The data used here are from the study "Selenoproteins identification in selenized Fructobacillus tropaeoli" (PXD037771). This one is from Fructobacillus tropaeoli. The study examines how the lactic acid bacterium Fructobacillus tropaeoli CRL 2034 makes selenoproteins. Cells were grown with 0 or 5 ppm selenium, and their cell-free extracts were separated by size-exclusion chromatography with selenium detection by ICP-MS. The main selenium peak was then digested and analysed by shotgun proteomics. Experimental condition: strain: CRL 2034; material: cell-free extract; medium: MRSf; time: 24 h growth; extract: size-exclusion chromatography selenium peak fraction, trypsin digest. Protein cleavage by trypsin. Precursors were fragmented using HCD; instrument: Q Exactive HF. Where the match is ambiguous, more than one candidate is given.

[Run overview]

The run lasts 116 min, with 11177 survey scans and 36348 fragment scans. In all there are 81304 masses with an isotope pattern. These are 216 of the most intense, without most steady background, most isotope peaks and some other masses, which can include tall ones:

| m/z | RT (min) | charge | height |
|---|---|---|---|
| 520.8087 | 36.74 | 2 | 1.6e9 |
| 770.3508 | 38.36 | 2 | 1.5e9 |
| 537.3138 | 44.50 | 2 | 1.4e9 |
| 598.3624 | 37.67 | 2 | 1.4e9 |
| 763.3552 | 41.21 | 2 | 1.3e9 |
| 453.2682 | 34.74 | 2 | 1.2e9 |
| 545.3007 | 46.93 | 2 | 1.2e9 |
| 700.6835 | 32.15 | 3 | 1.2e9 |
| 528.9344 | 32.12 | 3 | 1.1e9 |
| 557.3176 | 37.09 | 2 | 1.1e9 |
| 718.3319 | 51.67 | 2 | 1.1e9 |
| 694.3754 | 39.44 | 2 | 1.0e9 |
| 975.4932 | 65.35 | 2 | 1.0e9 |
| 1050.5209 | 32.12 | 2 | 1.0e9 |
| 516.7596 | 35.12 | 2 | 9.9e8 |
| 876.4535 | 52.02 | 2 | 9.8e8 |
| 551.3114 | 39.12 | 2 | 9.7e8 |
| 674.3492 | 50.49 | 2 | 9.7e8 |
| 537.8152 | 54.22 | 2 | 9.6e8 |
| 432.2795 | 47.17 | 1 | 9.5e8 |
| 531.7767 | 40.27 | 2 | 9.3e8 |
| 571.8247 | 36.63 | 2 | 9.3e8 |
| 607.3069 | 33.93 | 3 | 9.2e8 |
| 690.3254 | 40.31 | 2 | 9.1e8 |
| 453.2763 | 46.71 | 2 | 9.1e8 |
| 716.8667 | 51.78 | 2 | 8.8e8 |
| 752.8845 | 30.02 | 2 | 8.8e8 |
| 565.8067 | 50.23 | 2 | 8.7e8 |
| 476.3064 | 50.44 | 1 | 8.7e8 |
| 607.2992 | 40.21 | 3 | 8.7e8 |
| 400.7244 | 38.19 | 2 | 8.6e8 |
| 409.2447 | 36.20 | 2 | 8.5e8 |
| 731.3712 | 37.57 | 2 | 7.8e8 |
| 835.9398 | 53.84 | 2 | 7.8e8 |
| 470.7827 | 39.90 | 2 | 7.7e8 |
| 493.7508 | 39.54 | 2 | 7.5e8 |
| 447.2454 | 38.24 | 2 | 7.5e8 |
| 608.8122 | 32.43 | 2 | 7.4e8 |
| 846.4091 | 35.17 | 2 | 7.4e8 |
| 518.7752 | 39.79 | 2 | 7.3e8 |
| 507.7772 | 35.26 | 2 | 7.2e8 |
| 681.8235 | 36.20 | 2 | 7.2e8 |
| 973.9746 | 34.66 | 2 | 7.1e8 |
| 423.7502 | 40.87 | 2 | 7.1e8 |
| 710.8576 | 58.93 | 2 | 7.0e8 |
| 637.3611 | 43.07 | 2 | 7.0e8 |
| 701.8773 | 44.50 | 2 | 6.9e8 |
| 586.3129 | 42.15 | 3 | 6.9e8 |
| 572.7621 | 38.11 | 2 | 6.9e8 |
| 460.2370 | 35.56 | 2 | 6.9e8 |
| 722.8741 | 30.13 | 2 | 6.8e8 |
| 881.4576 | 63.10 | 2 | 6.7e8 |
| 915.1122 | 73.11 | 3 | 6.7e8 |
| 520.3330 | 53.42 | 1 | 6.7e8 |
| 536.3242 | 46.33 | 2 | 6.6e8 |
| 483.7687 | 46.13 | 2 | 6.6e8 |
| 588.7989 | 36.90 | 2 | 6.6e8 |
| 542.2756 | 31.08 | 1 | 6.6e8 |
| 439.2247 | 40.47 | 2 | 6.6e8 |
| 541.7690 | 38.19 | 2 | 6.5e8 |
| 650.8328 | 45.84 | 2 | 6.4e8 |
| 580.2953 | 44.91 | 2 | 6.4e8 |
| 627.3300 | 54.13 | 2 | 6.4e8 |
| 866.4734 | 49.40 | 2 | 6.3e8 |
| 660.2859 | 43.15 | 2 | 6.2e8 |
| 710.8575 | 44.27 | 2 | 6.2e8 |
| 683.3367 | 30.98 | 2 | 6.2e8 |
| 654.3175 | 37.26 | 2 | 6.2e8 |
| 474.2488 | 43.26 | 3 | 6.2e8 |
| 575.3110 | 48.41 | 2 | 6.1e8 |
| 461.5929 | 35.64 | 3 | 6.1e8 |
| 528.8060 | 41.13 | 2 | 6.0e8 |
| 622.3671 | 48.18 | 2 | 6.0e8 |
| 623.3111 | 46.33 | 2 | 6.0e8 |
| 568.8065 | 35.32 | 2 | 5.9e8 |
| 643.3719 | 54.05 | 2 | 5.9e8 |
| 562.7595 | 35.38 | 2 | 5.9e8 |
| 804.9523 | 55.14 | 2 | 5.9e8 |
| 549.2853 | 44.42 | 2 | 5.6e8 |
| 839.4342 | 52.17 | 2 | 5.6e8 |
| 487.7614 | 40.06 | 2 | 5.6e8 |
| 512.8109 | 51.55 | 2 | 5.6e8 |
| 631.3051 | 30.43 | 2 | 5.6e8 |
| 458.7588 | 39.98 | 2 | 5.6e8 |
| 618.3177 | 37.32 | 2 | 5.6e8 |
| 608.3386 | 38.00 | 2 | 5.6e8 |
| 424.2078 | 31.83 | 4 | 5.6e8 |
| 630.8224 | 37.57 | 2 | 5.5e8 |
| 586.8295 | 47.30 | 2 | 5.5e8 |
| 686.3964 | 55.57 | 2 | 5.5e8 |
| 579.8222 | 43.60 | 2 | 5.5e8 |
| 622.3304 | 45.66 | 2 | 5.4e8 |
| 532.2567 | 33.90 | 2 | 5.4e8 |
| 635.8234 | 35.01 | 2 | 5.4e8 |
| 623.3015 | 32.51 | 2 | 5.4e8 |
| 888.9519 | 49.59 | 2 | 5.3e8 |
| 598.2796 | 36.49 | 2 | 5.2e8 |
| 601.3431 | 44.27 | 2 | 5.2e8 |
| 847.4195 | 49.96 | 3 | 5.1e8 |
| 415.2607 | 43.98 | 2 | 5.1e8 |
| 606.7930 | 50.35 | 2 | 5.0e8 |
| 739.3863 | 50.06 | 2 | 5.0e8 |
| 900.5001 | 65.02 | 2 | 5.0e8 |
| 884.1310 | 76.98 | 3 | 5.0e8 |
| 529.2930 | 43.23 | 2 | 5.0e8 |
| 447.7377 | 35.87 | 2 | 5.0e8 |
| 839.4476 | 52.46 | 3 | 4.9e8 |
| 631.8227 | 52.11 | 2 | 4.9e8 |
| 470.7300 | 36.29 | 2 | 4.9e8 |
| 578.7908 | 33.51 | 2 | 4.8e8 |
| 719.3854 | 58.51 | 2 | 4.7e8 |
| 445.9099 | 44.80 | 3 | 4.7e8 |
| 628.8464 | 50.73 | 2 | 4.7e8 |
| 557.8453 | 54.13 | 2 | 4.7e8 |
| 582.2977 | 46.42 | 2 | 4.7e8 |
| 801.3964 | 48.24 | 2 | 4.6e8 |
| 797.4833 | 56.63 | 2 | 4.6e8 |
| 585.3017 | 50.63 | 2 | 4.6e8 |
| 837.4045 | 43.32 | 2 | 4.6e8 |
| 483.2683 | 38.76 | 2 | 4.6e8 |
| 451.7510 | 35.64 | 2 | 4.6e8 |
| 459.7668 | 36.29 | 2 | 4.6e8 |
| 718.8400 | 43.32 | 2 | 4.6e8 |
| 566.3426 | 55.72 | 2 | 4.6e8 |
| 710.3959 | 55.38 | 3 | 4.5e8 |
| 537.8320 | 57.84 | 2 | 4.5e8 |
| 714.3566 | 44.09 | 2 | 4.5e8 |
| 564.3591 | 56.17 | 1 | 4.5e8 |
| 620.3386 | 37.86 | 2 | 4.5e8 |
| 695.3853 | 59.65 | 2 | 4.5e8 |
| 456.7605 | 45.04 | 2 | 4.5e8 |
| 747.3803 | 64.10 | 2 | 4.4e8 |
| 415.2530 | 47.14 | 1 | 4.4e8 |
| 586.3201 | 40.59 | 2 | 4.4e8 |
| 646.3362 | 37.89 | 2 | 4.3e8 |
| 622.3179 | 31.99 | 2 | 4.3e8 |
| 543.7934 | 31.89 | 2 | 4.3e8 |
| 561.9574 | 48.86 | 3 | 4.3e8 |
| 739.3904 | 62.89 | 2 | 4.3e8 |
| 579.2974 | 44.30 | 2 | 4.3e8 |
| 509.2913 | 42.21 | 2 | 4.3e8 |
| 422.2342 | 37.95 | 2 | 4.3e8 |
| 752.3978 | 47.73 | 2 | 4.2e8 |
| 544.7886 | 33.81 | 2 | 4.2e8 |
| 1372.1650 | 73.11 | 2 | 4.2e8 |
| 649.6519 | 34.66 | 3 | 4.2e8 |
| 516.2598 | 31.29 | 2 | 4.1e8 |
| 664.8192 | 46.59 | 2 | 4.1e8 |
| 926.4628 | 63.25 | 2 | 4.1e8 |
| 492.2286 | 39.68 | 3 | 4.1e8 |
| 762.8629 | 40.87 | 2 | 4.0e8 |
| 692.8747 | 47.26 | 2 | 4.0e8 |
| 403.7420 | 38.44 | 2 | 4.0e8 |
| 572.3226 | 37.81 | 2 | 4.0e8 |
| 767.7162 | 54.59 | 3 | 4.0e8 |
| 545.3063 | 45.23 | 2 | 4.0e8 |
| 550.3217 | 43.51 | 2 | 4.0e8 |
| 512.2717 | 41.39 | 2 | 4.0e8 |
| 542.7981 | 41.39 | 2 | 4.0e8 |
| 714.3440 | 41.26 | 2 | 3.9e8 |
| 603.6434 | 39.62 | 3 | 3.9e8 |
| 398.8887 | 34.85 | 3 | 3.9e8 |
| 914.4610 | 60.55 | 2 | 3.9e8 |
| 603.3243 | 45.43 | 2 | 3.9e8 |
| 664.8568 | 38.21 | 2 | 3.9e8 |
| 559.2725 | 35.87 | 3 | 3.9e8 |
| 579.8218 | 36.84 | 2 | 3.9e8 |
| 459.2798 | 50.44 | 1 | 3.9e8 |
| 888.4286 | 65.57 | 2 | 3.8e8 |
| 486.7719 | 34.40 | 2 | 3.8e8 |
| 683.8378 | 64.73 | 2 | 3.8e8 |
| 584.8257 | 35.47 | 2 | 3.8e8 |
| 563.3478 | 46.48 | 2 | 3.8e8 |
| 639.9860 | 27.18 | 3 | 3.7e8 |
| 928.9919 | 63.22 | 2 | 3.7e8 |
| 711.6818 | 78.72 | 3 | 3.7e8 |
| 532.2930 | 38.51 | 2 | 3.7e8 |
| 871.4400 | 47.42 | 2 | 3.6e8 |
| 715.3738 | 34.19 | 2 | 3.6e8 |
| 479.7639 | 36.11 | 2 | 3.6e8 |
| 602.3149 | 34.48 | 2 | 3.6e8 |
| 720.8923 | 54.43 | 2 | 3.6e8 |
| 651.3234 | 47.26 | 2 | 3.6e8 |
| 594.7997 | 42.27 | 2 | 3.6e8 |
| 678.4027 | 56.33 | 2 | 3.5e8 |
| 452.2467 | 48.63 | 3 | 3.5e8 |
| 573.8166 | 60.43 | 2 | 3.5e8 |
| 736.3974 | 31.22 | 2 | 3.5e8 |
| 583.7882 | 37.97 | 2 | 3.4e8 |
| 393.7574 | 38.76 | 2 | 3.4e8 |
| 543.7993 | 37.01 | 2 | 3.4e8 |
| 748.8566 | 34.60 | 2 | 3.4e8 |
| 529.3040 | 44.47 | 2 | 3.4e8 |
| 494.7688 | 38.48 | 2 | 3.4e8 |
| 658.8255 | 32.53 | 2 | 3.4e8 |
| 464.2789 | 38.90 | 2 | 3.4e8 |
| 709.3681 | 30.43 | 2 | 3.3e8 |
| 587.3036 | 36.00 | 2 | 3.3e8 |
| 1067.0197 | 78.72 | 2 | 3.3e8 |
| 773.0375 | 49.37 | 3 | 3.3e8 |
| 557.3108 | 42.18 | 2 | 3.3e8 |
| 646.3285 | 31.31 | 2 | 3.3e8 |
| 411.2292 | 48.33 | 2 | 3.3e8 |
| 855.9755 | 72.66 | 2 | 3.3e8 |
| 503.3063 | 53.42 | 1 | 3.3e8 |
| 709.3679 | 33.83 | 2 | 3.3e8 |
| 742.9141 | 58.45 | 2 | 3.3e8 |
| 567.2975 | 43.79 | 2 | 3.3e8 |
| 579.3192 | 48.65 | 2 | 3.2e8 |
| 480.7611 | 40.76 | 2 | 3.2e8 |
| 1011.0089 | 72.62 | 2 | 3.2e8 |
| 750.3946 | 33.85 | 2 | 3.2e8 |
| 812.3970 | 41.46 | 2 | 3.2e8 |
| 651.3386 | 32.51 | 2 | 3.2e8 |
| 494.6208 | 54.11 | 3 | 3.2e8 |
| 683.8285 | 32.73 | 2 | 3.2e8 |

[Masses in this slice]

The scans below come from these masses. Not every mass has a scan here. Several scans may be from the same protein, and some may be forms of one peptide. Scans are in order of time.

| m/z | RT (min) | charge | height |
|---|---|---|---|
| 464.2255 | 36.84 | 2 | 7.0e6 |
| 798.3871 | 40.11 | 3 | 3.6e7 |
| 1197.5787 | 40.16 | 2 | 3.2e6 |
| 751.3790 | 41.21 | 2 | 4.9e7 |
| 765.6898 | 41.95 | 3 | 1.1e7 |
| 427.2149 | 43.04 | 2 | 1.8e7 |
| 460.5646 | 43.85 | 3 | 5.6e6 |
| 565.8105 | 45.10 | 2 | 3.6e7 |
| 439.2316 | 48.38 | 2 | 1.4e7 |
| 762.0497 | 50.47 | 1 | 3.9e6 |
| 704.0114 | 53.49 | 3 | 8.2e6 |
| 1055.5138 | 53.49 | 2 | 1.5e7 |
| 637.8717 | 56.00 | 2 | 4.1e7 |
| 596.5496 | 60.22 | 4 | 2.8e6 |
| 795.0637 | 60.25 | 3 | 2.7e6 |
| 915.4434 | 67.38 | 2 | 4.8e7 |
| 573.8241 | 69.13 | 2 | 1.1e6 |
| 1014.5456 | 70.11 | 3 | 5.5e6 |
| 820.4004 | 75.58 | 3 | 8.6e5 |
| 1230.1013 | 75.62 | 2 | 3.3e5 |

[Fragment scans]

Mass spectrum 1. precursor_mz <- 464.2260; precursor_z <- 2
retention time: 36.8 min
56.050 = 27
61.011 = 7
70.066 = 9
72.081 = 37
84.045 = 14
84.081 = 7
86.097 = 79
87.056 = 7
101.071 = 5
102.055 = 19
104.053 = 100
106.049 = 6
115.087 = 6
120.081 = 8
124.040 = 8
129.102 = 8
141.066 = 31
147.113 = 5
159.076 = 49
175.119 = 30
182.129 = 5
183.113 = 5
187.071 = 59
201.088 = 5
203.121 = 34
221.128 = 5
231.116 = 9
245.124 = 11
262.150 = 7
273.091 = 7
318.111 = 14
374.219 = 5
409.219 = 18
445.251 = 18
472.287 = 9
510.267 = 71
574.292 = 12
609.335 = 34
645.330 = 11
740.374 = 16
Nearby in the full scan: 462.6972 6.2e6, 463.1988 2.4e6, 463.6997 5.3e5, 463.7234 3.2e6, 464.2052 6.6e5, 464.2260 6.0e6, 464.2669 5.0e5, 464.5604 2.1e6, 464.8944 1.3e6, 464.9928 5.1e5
Peak annotations: [(175.119, "y1 +R"), (262.150, "y2 +S"), (409.219, "y3 +F"), (510.267, "y4 +T"), (609.335, "y5 +V"), (740.374, "y6 +M"), (187.071, "b2 +GE"), (318.111, "b3 +M"), (245.124, "y2-NH3"), (159.076, "a2"), (203.121, "internal MV-CO"), (231.116, "internal MV"), (72.081, "imm V"), (84.045, "imm E-H2O"), (102.055, "imm E"), (104.053, "imm M"), (120.081, "imm F")]
Ranking:
  GEMVTFSR with an M+1 precursor - 99%

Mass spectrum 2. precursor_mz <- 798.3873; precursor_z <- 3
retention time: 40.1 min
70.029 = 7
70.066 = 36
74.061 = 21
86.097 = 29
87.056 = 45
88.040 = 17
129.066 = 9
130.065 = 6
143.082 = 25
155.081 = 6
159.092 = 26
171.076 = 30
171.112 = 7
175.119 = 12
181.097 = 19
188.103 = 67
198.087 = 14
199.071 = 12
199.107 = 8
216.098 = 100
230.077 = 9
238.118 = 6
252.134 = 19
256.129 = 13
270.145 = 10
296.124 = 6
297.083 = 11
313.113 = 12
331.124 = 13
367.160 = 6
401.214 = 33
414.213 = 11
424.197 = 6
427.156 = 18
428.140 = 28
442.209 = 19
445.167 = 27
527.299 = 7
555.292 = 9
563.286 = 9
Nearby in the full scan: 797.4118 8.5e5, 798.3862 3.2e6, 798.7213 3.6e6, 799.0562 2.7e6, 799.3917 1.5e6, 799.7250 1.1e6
Peak annotations: [(175.119, "y1 +R"), (401.214, "y3 +PE"), (563.286, "y10^2+"), (216.098, "b2 +NT"), (445.167, "b4 +ND"), (198.087, "b2-H2O"), (199.071, "b2-NH3"), (313.113, "b3-NH3"), (427.156, "b4-H2O"), (428.140, "b4-NH3"), (87.056, "a1"), (188.103, "a2"), (155.081, "internal PG"), (171.112, "internal IG"), (181.097, "internal PT-H2O"), (199.107, "internal PT"), (230.077, "internal ND"), (238.118, "internal PGT-H2O"), (252.134, "internal PTA-H2O"), (256.129, "internal PGT"), (270.145, "internal PTA"), (331.124, "internal TND"), (442.209, "internal PGTW"), (555.292, "internal PGTWI"), (70.066, "imm P"), (74.061, "imm T"), (86.097, "imm L/I"), (88.040, "imm D"), (159.092, "imm W")]
Ranking:
  NTNDPTAPGTWIGPAEQNKPER - 60%

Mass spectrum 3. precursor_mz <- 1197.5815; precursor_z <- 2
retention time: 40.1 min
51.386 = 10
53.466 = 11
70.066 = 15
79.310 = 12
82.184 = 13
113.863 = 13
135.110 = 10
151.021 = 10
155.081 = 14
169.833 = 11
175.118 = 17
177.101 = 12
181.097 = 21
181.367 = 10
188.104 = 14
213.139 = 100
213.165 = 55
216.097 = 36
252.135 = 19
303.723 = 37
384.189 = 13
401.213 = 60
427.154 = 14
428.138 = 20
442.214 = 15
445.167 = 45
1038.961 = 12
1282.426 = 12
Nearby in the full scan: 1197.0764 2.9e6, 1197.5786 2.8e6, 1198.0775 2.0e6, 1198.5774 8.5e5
Peak annotations: [(175.118, "y1 +R"), (401.213, "y3 +PE"), (216.097, "b2 +NT"), (445.167, "b4 +ND"), (384.189, "y3-NH3"), (427.154, "b4-H2O"), (428.138, "b4-NH3"), (188.104, "a2"), (70.066, "imm P")]
Ranking:
  NTNDPTAPGTWIGPAEQNKPER with an M+1 precursor - 60%

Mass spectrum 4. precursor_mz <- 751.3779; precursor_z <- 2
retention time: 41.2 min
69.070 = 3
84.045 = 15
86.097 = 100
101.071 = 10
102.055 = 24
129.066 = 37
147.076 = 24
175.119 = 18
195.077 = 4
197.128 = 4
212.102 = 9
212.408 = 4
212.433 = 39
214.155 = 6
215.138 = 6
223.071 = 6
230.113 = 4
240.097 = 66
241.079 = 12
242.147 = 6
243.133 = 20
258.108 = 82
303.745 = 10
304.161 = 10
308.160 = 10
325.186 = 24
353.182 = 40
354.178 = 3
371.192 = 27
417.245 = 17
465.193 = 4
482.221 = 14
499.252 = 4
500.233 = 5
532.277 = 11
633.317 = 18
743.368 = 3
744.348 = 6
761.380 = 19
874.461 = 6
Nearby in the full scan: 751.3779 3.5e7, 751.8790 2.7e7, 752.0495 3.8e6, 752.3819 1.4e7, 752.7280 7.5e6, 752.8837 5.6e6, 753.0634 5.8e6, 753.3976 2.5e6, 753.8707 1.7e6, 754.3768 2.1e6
Peak annotations: [(175.119, "y1 +R"), (304.161, "y2 +E"), (417.245, "y3 +I"), (532.277, "y4 +D"), (633.317, "y5 +T"), (761.380, "y6 +Q"), (874.461, "y7 +I"), (258.108, "b2 +EQ"), (371.192, "b3 +I"), (500.233, "b4 +E"), (743.368, "y6-H2O"), (744.348, "y6-NH3"), (240.097, "b2-H2O"), (241.079, "b2-NH3"), (353.182, "b3-H2O"), (482.221, "b4-H2O"), (102.055, "a1"), (230.113, "a2"), (214.155, "internal QI-CO"), (215.138, "internal IE-CO"), (242.147, "internal QI"), (243.133, "internal IE"), (499.252, "internal QIEQ"), (84.045, "imm E-H2O"), (86.097, "imm L/I"), (101.071, "imm Q")]
Ranking:
  EQIEQIQTDIER - 99%

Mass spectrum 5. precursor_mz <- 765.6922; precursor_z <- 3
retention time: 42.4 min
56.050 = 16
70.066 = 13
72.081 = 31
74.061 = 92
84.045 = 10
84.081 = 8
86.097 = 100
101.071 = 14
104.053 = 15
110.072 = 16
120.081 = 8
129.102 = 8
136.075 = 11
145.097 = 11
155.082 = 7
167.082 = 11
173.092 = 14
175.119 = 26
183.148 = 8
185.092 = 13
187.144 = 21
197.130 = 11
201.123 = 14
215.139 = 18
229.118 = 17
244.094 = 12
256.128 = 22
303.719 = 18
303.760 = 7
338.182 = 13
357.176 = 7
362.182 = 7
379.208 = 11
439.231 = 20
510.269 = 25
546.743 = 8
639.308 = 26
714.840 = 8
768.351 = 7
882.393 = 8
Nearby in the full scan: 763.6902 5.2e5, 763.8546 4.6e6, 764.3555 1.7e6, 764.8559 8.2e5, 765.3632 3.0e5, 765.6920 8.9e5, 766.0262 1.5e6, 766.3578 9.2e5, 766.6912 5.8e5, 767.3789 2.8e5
Peak annotations: [(175.119, "y1 +R"), (338.182, "y2 +Y"), (439.231, "y3 +T"), (510.269, "y4 +A"), (639.308, "y5 +E"), (768.351, "y6 +E"), (882.393, "y7 +N"), (379.208, "b3 +QLH"), (362.182, "b3-NH3"), (101.071, "a1"), (145.097, "internal AT-CO"), (155.082, "internal AT-H2O"), (173.092, "internal AT"), (187.144, "internal TL-CO"), (197.130, "internal TL-H2O"), (215.139, "internal TL"), (244.094, "internal NE"), (357.176, "internal LNE"), (74.061, "imm T"), (84.045, "imm E-H2O"), (86.097, "imm L/I"), (104.053, "imm M"), (110.072, "imm H"), (136.075, "imm Y")]
Ranking:
  QLHMETDATTATLNEEATYR - 90%

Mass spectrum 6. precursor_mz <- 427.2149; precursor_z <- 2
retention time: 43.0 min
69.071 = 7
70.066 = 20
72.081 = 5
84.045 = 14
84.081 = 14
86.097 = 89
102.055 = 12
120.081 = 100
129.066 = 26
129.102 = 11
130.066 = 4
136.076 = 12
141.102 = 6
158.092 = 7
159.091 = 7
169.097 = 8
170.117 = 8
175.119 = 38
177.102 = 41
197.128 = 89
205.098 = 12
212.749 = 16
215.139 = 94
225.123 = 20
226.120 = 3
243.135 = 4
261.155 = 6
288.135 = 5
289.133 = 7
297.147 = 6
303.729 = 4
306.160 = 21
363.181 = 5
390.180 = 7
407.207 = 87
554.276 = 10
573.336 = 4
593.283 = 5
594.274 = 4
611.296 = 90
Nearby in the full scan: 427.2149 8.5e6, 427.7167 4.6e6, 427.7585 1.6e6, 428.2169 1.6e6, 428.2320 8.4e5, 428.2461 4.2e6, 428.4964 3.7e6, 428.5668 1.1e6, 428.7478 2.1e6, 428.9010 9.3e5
Peak annotations: [(175.119, "y1 +R"), (306.160, "y2 +M"), (407.207, "y3 +T"), (554.276, "y4 +F"), (611.296, "y5 +G"), (243.135, "b2 +EI"), (158.092, "y1-NH3"), (289.133, "y2-NH3"), (390.180, "y3-NH3"), (593.283, "y5-H2O"), (594.274, "y5-NH3"), (297.147, "y5-H2O^2+"), (225.123, "b2-H2O"), (102.055, "a1"), (215.139, "a2"), (177.102, "internal GF-CO"), (205.098, "internal GF"), (84.045, "imm E-H2O"), (86.097, "imm L/I"), (120.081, "imm F")]
Ranking:
  EIGFTMR - 99%

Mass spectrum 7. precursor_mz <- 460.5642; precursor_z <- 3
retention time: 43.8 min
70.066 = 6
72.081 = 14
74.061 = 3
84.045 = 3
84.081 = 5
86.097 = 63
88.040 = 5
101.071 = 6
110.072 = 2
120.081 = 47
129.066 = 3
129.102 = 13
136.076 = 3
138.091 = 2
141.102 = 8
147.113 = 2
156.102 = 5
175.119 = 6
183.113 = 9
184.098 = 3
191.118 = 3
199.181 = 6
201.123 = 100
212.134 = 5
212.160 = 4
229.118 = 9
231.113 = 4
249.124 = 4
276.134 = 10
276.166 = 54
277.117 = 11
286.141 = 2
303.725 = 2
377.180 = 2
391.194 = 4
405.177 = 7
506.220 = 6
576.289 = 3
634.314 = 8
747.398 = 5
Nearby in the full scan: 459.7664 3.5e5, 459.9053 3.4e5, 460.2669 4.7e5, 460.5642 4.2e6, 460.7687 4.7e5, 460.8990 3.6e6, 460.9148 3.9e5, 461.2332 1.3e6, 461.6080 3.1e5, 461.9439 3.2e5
Peak annotations: [(175.119, "y1 +R"), (276.166, "y2 +T"), (391.194, "y3 +D"), (506.220, "y4 +D"), (634.314, "y5 +K"), (747.398, "y6 +I"), (576.289, "y10^2+"), (229.118, "b2 +DL"), (286.141, "b3 +G"), (88.040, "a1"), (201.123, "a2"), (101.071, "internal GA-CO"), (129.066, "internal GA"), (249.124, "internal FE-CO"), (276.134, "internal GAF"), (277.117, "internal FE"), (405.177, "internal GAFE"), (74.061, "imm T"), (84.045, "imm E-H2O"), (84.081, "imm K-NH3"), (86.097, "imm L/I"), (120.081, "imm F")]
Ranking:
  DLGAFEIKDDTR - 99%

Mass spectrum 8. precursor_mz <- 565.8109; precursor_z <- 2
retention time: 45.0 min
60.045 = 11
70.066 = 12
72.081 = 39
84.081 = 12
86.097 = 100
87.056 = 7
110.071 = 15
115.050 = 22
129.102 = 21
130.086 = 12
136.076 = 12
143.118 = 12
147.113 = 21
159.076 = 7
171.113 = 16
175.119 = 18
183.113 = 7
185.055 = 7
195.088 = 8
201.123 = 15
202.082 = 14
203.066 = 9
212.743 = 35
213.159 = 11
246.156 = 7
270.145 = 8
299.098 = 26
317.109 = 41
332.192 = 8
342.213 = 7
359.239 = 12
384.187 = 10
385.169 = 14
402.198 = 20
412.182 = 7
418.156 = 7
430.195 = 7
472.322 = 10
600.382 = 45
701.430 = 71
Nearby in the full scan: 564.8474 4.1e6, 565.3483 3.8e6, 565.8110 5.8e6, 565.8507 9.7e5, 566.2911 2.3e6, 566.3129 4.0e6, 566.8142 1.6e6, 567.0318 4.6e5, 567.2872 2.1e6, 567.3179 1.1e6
Peak annotations: [(175.119, "y1 +R"), (246.156, "y2 +A"), (359.239, "y3 +L"), (472.322, "y4 +I"), (600.382, "y6 +GA"), (701.430, "y7 +T"), (115.050, "b2 +GG"), (202.082, "b3 +S"), (317.109, "b4 +D"), (430.195, "b5 +I"), (342.213, "y3-NH3"), (299.098, "b4-H2O"), (412.182, "b5-H2O"), (87.056, "a2"), (402.198, "a5"), (159.076, "internal TG"), (185.055, "internal SD-H2O"), (203.066, "internal SD"), (60.045, "imm S"), (86.097, "imm L/I")]
Ranking:
  GGSDITGAILAR - 99%

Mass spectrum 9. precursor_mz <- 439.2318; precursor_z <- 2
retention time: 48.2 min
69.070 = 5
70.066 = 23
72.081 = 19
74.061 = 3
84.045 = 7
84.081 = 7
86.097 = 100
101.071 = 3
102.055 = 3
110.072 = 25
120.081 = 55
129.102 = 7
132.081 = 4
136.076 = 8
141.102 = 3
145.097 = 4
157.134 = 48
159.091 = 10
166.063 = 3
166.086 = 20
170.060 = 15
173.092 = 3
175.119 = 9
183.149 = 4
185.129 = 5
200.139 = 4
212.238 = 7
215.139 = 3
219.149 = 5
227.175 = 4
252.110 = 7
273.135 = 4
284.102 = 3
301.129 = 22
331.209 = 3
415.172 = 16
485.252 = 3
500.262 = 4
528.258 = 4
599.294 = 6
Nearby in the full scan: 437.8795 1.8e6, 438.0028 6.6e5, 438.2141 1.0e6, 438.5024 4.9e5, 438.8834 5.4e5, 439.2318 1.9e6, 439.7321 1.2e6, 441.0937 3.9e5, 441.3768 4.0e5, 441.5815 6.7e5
Peak annotations: [(166.086, "y1 +F"), (185.129, "b2 +AI"), (485.252, "b4 +YH"), (599.294, "b5 +N"), (157.134, "a2"), (252.110, "internal HN"), (273.135, "internal YH-CO"), (301.129, "internal YH"), (415.172, "internal YHN"), (528.258, "internal IYHN"), (86.097, "imm L/I"), (110.072, "imm H"), (120.081, "imm F"), (136.076, "imm Y")]
Ranking:
  AIYHNIF - 90%

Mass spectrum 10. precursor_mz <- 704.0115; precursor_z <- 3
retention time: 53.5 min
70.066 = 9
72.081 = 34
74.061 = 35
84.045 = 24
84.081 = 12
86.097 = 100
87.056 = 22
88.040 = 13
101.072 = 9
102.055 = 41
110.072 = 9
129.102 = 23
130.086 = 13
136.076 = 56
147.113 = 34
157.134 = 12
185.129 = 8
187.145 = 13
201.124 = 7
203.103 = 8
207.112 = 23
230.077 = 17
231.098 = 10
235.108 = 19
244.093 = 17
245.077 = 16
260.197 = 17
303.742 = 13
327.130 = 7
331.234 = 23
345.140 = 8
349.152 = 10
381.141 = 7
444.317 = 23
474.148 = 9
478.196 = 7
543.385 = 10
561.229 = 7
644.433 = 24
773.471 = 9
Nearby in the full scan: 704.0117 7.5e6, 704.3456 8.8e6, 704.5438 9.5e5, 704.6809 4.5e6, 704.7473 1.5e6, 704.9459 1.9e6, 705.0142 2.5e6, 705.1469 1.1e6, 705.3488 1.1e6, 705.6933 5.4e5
Peak annotations: [(147.113, "y1 +K"), (74.061, "y1^2+"), (260.197, "y2 +L"), (331.234, "y3 +A"), (444.317, "y4 +L"), (543.385, "y5 +V"), (644.433, "y6 +T"), (773.471, "y7 +E"), (235.108, "b2 +YA"), (349.152, "b3 +N"), (478.196, "b4 +E"), (129.102, "y1-H2O"), (130.086, "y1-NH3"), (561.229, "b5-H2O"), (207.112, "a2"), (157.134, "internal LA-CO"), (185.129, "internal LA"), (201.124, "internal TV"), (203.103, "internal ET-CO"), (230.077, "internal ND"), (231.098, "internal ET"), (244.093, "internal NE"), (245.077, "internal DE"), (327.130, "internal NET-H2O"), (345.140, "internal NET"), (474.148, "internal NDED"), (72.081, "imm V"), (84.045, "imm E-H2O"), (84.081, "imm K-NH3"), (86.097, "imm L/I"), (87.056, "imm N"), (88.040, "imm D"), (102.055, "imm E"), (136.076, "imm Y")]
Ranking:
  YANETINDEDATETVLALK - 99%

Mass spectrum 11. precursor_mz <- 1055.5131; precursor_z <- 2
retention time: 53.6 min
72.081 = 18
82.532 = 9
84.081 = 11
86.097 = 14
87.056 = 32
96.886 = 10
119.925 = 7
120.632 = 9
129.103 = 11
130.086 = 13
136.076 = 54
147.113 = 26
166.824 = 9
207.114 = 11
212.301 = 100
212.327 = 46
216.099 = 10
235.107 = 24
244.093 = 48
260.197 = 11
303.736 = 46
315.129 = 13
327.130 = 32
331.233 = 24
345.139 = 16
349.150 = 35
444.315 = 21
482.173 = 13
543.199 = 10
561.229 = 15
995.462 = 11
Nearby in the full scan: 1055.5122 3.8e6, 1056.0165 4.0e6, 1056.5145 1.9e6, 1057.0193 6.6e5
Same neutral mass as scan 10, in a different charge state and at about the same time. Recurring here: that scan's b2, b3, y1, y2, y3 and y4.
Peak annotations: [(147.113, "y1 +K"), (260.197, "y2 +L"), (331.233, "y3 +A"), (444.315, "y4 +L"), (235.107, "b2 +YA"), (349.150, "b3 +N"), (129.103, "y1-H2O"), (130.086, "y1-NH3"), (561.229, "b5-H2O"), (207.114, "a2"), (315.129, "internal ANE"), (327.130, "internal NET-H2O"), (345.139, "internal NET"), (72.081, "imm V"), (84.081, "imm K-NH3"), (86.097, "imm L/I"), (87.056, "imm N"), (136.076, "imm Y")]
Ranking:
  YANETINDEDATETVLALK - 90%

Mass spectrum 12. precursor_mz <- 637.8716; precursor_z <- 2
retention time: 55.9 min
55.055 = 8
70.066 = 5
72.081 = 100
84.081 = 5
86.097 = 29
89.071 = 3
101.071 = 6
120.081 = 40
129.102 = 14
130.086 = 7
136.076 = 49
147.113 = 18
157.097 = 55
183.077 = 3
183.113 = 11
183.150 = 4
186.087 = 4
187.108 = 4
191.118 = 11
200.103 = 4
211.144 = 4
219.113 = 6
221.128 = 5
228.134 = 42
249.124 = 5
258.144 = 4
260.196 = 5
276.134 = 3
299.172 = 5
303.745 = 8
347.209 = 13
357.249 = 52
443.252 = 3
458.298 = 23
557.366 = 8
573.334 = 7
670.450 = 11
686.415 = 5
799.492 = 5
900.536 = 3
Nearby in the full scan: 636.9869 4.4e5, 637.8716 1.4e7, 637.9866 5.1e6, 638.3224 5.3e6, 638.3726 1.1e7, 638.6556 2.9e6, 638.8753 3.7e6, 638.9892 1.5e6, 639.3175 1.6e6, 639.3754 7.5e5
Peak annotations: [(147.113, "y1 +K"), (260.196, "y2 +L"), (357.249, "y3 +P"), (458.298, "y4 +T"), (557.366, "y5 +V"), (670.450, "y6 +I"), (799.492, "y7 +E"), (900.536, "y8 +T"), (157.097, "b2 +VG"), (228.134, "b3 +A"), (130.086, "y1-NH3"), (129.102, "a2"), (183.150, "internal PL-CO"), (191.118, "internal AF-CO"), (211.144, "internal PL"), (219.113, "internal AF"), (221.128, "internal FT-CO"), (249.124, "internal FT"), (276.134, "internal GAF"), (443.252, "internal TEIV"), (70.066, "imm P"), (72.081, "imm V"), (84.081, "imm K-NH3"), (86.097, "imm L/I"), (120.081, "imm F")]
Ranking:
  VGAFTEIVTPLK - 99%

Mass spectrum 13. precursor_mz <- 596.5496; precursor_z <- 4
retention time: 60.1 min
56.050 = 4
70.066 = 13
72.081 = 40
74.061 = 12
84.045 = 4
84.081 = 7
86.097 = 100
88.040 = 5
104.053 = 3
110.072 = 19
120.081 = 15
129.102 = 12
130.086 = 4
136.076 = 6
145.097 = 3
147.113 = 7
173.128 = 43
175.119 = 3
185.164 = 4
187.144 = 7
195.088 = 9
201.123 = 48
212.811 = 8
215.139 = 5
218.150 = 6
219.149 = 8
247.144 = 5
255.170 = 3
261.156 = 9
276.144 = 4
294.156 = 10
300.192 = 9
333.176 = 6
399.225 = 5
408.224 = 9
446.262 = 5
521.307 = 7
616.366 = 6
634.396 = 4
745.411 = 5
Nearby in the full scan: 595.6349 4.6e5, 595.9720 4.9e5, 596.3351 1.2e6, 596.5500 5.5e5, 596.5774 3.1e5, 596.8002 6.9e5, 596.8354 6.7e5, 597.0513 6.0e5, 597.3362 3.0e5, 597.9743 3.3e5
Peak annotations: [(147.113, "y1 +K"), (74.061, "y1^2+"), (261.156, "y2 +N"), (408.224, "y3 +F"), (521.307, "y4 +I"), (634.396, "y5 +I"), (195.088, "b2 +HG"), (294.156, "b3 +V"), (129.102, "y1-H2O"), (130.086, "y1-NH3"), (276.144, "b3-H2O"), (187.144, "internal LT-CO"), (215.139, "internal LT"), (70.066, "imm P"), (72.081, "imm V"), (84.045, "imm E-H2O"), (84.081, "imm K-NH3"), (86.097, "imm L/I"), (88.040, "imm D"), (104.053, "imm M"), (110.072, "imm H"), (120.081, "imm F"), (136.076, "imm Y")]
Ranking:
  HGVPYEHMPSGIDDLTIIFNK - 90%

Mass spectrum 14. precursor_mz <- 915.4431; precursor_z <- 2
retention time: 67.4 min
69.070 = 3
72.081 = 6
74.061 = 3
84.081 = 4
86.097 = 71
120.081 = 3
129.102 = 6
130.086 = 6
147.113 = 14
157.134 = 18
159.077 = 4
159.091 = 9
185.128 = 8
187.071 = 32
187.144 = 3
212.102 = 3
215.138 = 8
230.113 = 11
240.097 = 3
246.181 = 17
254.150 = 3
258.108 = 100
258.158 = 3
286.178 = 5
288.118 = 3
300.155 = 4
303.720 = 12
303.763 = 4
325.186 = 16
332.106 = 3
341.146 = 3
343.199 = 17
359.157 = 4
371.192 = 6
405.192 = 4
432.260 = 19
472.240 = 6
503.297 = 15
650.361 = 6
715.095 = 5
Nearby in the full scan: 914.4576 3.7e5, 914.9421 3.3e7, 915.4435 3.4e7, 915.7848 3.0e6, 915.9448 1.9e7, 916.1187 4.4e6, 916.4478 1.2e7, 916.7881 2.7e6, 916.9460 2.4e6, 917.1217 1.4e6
Peak annotations: -
Ranking: none found

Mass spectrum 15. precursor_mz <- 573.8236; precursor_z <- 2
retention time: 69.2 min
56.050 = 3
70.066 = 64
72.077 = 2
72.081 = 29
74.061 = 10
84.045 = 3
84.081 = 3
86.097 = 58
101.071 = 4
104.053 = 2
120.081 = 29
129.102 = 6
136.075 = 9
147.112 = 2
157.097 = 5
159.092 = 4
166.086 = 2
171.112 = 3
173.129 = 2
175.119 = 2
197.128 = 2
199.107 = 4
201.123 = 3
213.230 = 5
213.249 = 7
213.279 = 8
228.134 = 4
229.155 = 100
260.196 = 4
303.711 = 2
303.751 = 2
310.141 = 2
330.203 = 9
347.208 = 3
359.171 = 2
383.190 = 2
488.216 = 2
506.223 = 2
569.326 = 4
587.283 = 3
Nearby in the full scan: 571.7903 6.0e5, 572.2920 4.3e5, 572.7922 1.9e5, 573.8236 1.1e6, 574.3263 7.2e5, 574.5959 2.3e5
Peak annotations: -
Ranking: unidentified

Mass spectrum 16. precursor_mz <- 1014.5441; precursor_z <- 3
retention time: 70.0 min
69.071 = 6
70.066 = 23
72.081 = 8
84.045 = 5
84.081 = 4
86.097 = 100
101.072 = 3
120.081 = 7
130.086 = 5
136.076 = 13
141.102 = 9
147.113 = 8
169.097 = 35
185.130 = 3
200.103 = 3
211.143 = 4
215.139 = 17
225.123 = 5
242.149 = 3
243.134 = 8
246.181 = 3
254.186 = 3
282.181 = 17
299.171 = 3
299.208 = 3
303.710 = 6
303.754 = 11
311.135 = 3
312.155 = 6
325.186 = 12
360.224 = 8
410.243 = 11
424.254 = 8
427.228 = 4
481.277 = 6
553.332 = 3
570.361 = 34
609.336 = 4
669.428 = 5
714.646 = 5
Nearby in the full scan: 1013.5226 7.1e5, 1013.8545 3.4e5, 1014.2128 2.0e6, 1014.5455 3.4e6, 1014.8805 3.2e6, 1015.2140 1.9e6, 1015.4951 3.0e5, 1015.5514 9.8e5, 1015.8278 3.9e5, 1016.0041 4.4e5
Peak annotations: [(147.113, "y1 +K"), (246.181, "y2 +V"), (360.224, "y3 +N"), (570.361, "y5 +PI"), (669.428, "y6 +V"), (243.134, "b2 +EL"), (130.086, "y1-NH3"), (553.332, "y5-NH3"), (225.123, "b2-H2O"), (312.155, "b3-H2O"), (215.139, "a2"), (141.102, "internal PA-CO"), (169.097, "internal PA"), (185.130, "internal AI"), (200.103, "internal QA"), (211.143, "internal IP"), (242.149, "internal IQ"), (282.181, "internal IPA"), (299.171, "internal AQV"), (325.186, "internal QVP"), (410.243, "internal PAIQ"), (424.254, "internal VPIN"), (427.228, "internal QAQV"), (481.277, "internal PAIQA"), (609.336, "internal PAIQAQ"), (70.066, "imm P"), (72.081, "imm V"), (84.045, "imm E-H2O"), (84.081, "imm K-NH3"), (86.097, "imm L/I"), (101.072, "imm Q"), (120.081, "imm F"), (136.076, "imm Y")]
Ranking:
  ELSYAGFAVFHDEAIIPAIQAQVPINVK with an M+1 precursor - 60%

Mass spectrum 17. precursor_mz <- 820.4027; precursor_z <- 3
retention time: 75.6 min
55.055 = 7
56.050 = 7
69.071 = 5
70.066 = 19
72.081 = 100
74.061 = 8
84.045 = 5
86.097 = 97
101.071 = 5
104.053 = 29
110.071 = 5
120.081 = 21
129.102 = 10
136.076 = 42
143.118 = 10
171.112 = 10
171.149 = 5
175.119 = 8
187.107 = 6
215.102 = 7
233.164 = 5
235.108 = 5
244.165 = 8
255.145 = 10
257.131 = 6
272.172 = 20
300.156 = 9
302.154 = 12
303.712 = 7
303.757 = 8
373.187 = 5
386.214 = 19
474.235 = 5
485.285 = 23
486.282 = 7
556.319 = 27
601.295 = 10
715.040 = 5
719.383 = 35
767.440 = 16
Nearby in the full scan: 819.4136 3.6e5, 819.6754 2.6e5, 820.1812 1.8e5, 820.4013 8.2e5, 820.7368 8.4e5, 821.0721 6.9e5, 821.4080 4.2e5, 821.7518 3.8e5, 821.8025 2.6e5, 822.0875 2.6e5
Peak annotations: [(175.119, "y1 +R"), (272.172, "y2 +P"), (386.214, "y3 +N"), (485.285, "y4 +V"), (556.319, "y5 +A"), (719.383, "y6 +Y"), (171.112, "b2 +GL"), (302.154, "b3 +M"), (373.187, "b4 +A"), (601.295, "b6 +EV"), (255.145, "y2-NH3"), (143.118, "a2"), (187.107, "internal VS"), (215.102, "internal DV"), (235.108, "internal YA"), (300.156, "internal AEV"), (70.066, "imm P"), (72.081, "imm V"), (74.061, "imm T"), (84.045, "imm E-H2O"), (86.097, "imm L/I"), (104.053, "imm M"), (120.081, "imm F"), (136.076, "imm Y")]
Ranking:
  GLMAEVYENFTDVSAIYAVNPR - 90%

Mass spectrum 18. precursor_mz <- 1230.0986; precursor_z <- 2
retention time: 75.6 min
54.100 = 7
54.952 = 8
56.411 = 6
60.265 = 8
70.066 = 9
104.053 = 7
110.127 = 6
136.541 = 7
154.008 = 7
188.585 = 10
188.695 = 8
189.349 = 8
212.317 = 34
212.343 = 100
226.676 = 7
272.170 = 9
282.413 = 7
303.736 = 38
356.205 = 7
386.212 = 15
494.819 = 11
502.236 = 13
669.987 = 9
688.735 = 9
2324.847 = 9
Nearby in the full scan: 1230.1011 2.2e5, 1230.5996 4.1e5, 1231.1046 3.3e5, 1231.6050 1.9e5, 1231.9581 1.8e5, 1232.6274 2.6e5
Peak annotations: [(272.170, "y2 +PR"), (386.212, "y3 +N"), (502.236, "b5"), (70.066, "imm P"), (104.053, "imm M")]
Ranking:
  GLMAEVYENFTDVSAIYAVNPR - 60%

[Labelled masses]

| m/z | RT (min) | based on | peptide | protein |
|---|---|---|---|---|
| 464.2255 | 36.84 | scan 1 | GEMVTFSR with an M+1 precursor | Aspartokinase (A0A3F3HD24) |
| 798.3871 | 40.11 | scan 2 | NTNDPTAPGTWIGPAEQNKPER (uncertain) | Aspartokinase (A0A3F3HD24), if the peptide is right |
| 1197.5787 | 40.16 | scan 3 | NTNDPTAPGTWIGPAEQNKPER with an M+1 precursor (uncertain) | Aspartokinase (A0A3F3HD24), if the peptide is right |
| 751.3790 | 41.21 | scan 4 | EQIEQIQTDIER | Aspartokinase (A0A3F3HD24) |
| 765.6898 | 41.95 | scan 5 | QLHMETDATTATLNEEATYR | Aspartokinase (A0A3F3HD24) |
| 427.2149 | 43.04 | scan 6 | EIGFTMR | Aspartokinase (A0A3F3HD24) |
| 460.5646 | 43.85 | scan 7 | DLGAFEIKDDTR | Aspartokinase (A0A3F3HD24) |
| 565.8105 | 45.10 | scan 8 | GGSDITGAILAR | Aspartokinase (A0A3F3HD24) |
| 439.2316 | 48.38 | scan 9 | AIYHNIF | Aspartokinase (A0A3F3HD24) |
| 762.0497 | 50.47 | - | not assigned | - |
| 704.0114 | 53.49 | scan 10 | YANETINDEDATETVLALK | Aspartokinase (A0A3F3HD24) |
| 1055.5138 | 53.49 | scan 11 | YANETINDEDATETVLALK | Aspartokinase (A0A3F3HD24) |
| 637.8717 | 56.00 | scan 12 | VGAFTEIVTPLK | Aspartokinase (A0A3F3HD24) |
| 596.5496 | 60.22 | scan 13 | HGVPYEHMPSGIDDLTIIFNK | Aspartokinase (A0A3F3HD24) |
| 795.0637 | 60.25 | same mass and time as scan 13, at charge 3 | HGVPYEHMPSGIDDLTIIFNK | Aspartokinase (A0A3F3HD24) |
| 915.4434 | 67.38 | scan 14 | not assigned | - |
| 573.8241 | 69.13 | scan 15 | not assigned | - |
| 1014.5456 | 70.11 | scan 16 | ELSYAGFAVFHDEAIIPAIQAQVPINVK with an M+1 precursor (uncertain) | Aspartokinase (A0A3F3HD24), if the peptide is right |
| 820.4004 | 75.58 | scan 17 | GLMAEVYENFTDVSAIYAVNPR | Aspartokinase (A0A3F3HD24) |
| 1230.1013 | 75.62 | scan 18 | GLMAEVYENFTDVSAIYAVNPR (uncertain) | Aspartokinase (A0A3F3HD24), if the peptide is right |

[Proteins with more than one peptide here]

- Scans 1, 4, 5, 6, 7, 8, 9, 10, 11, 12, 13 and 17: 11 peptides of Aspartokinase (FTRO_0021060, A0A3F3HD24). These scans cover residues 55-73, 145-176, 189-230, 321-327, 335-355, 361-372, 399-410 and 443-449 of its 449 residues. Scans 2, 3, 16 and 18 may belong here too.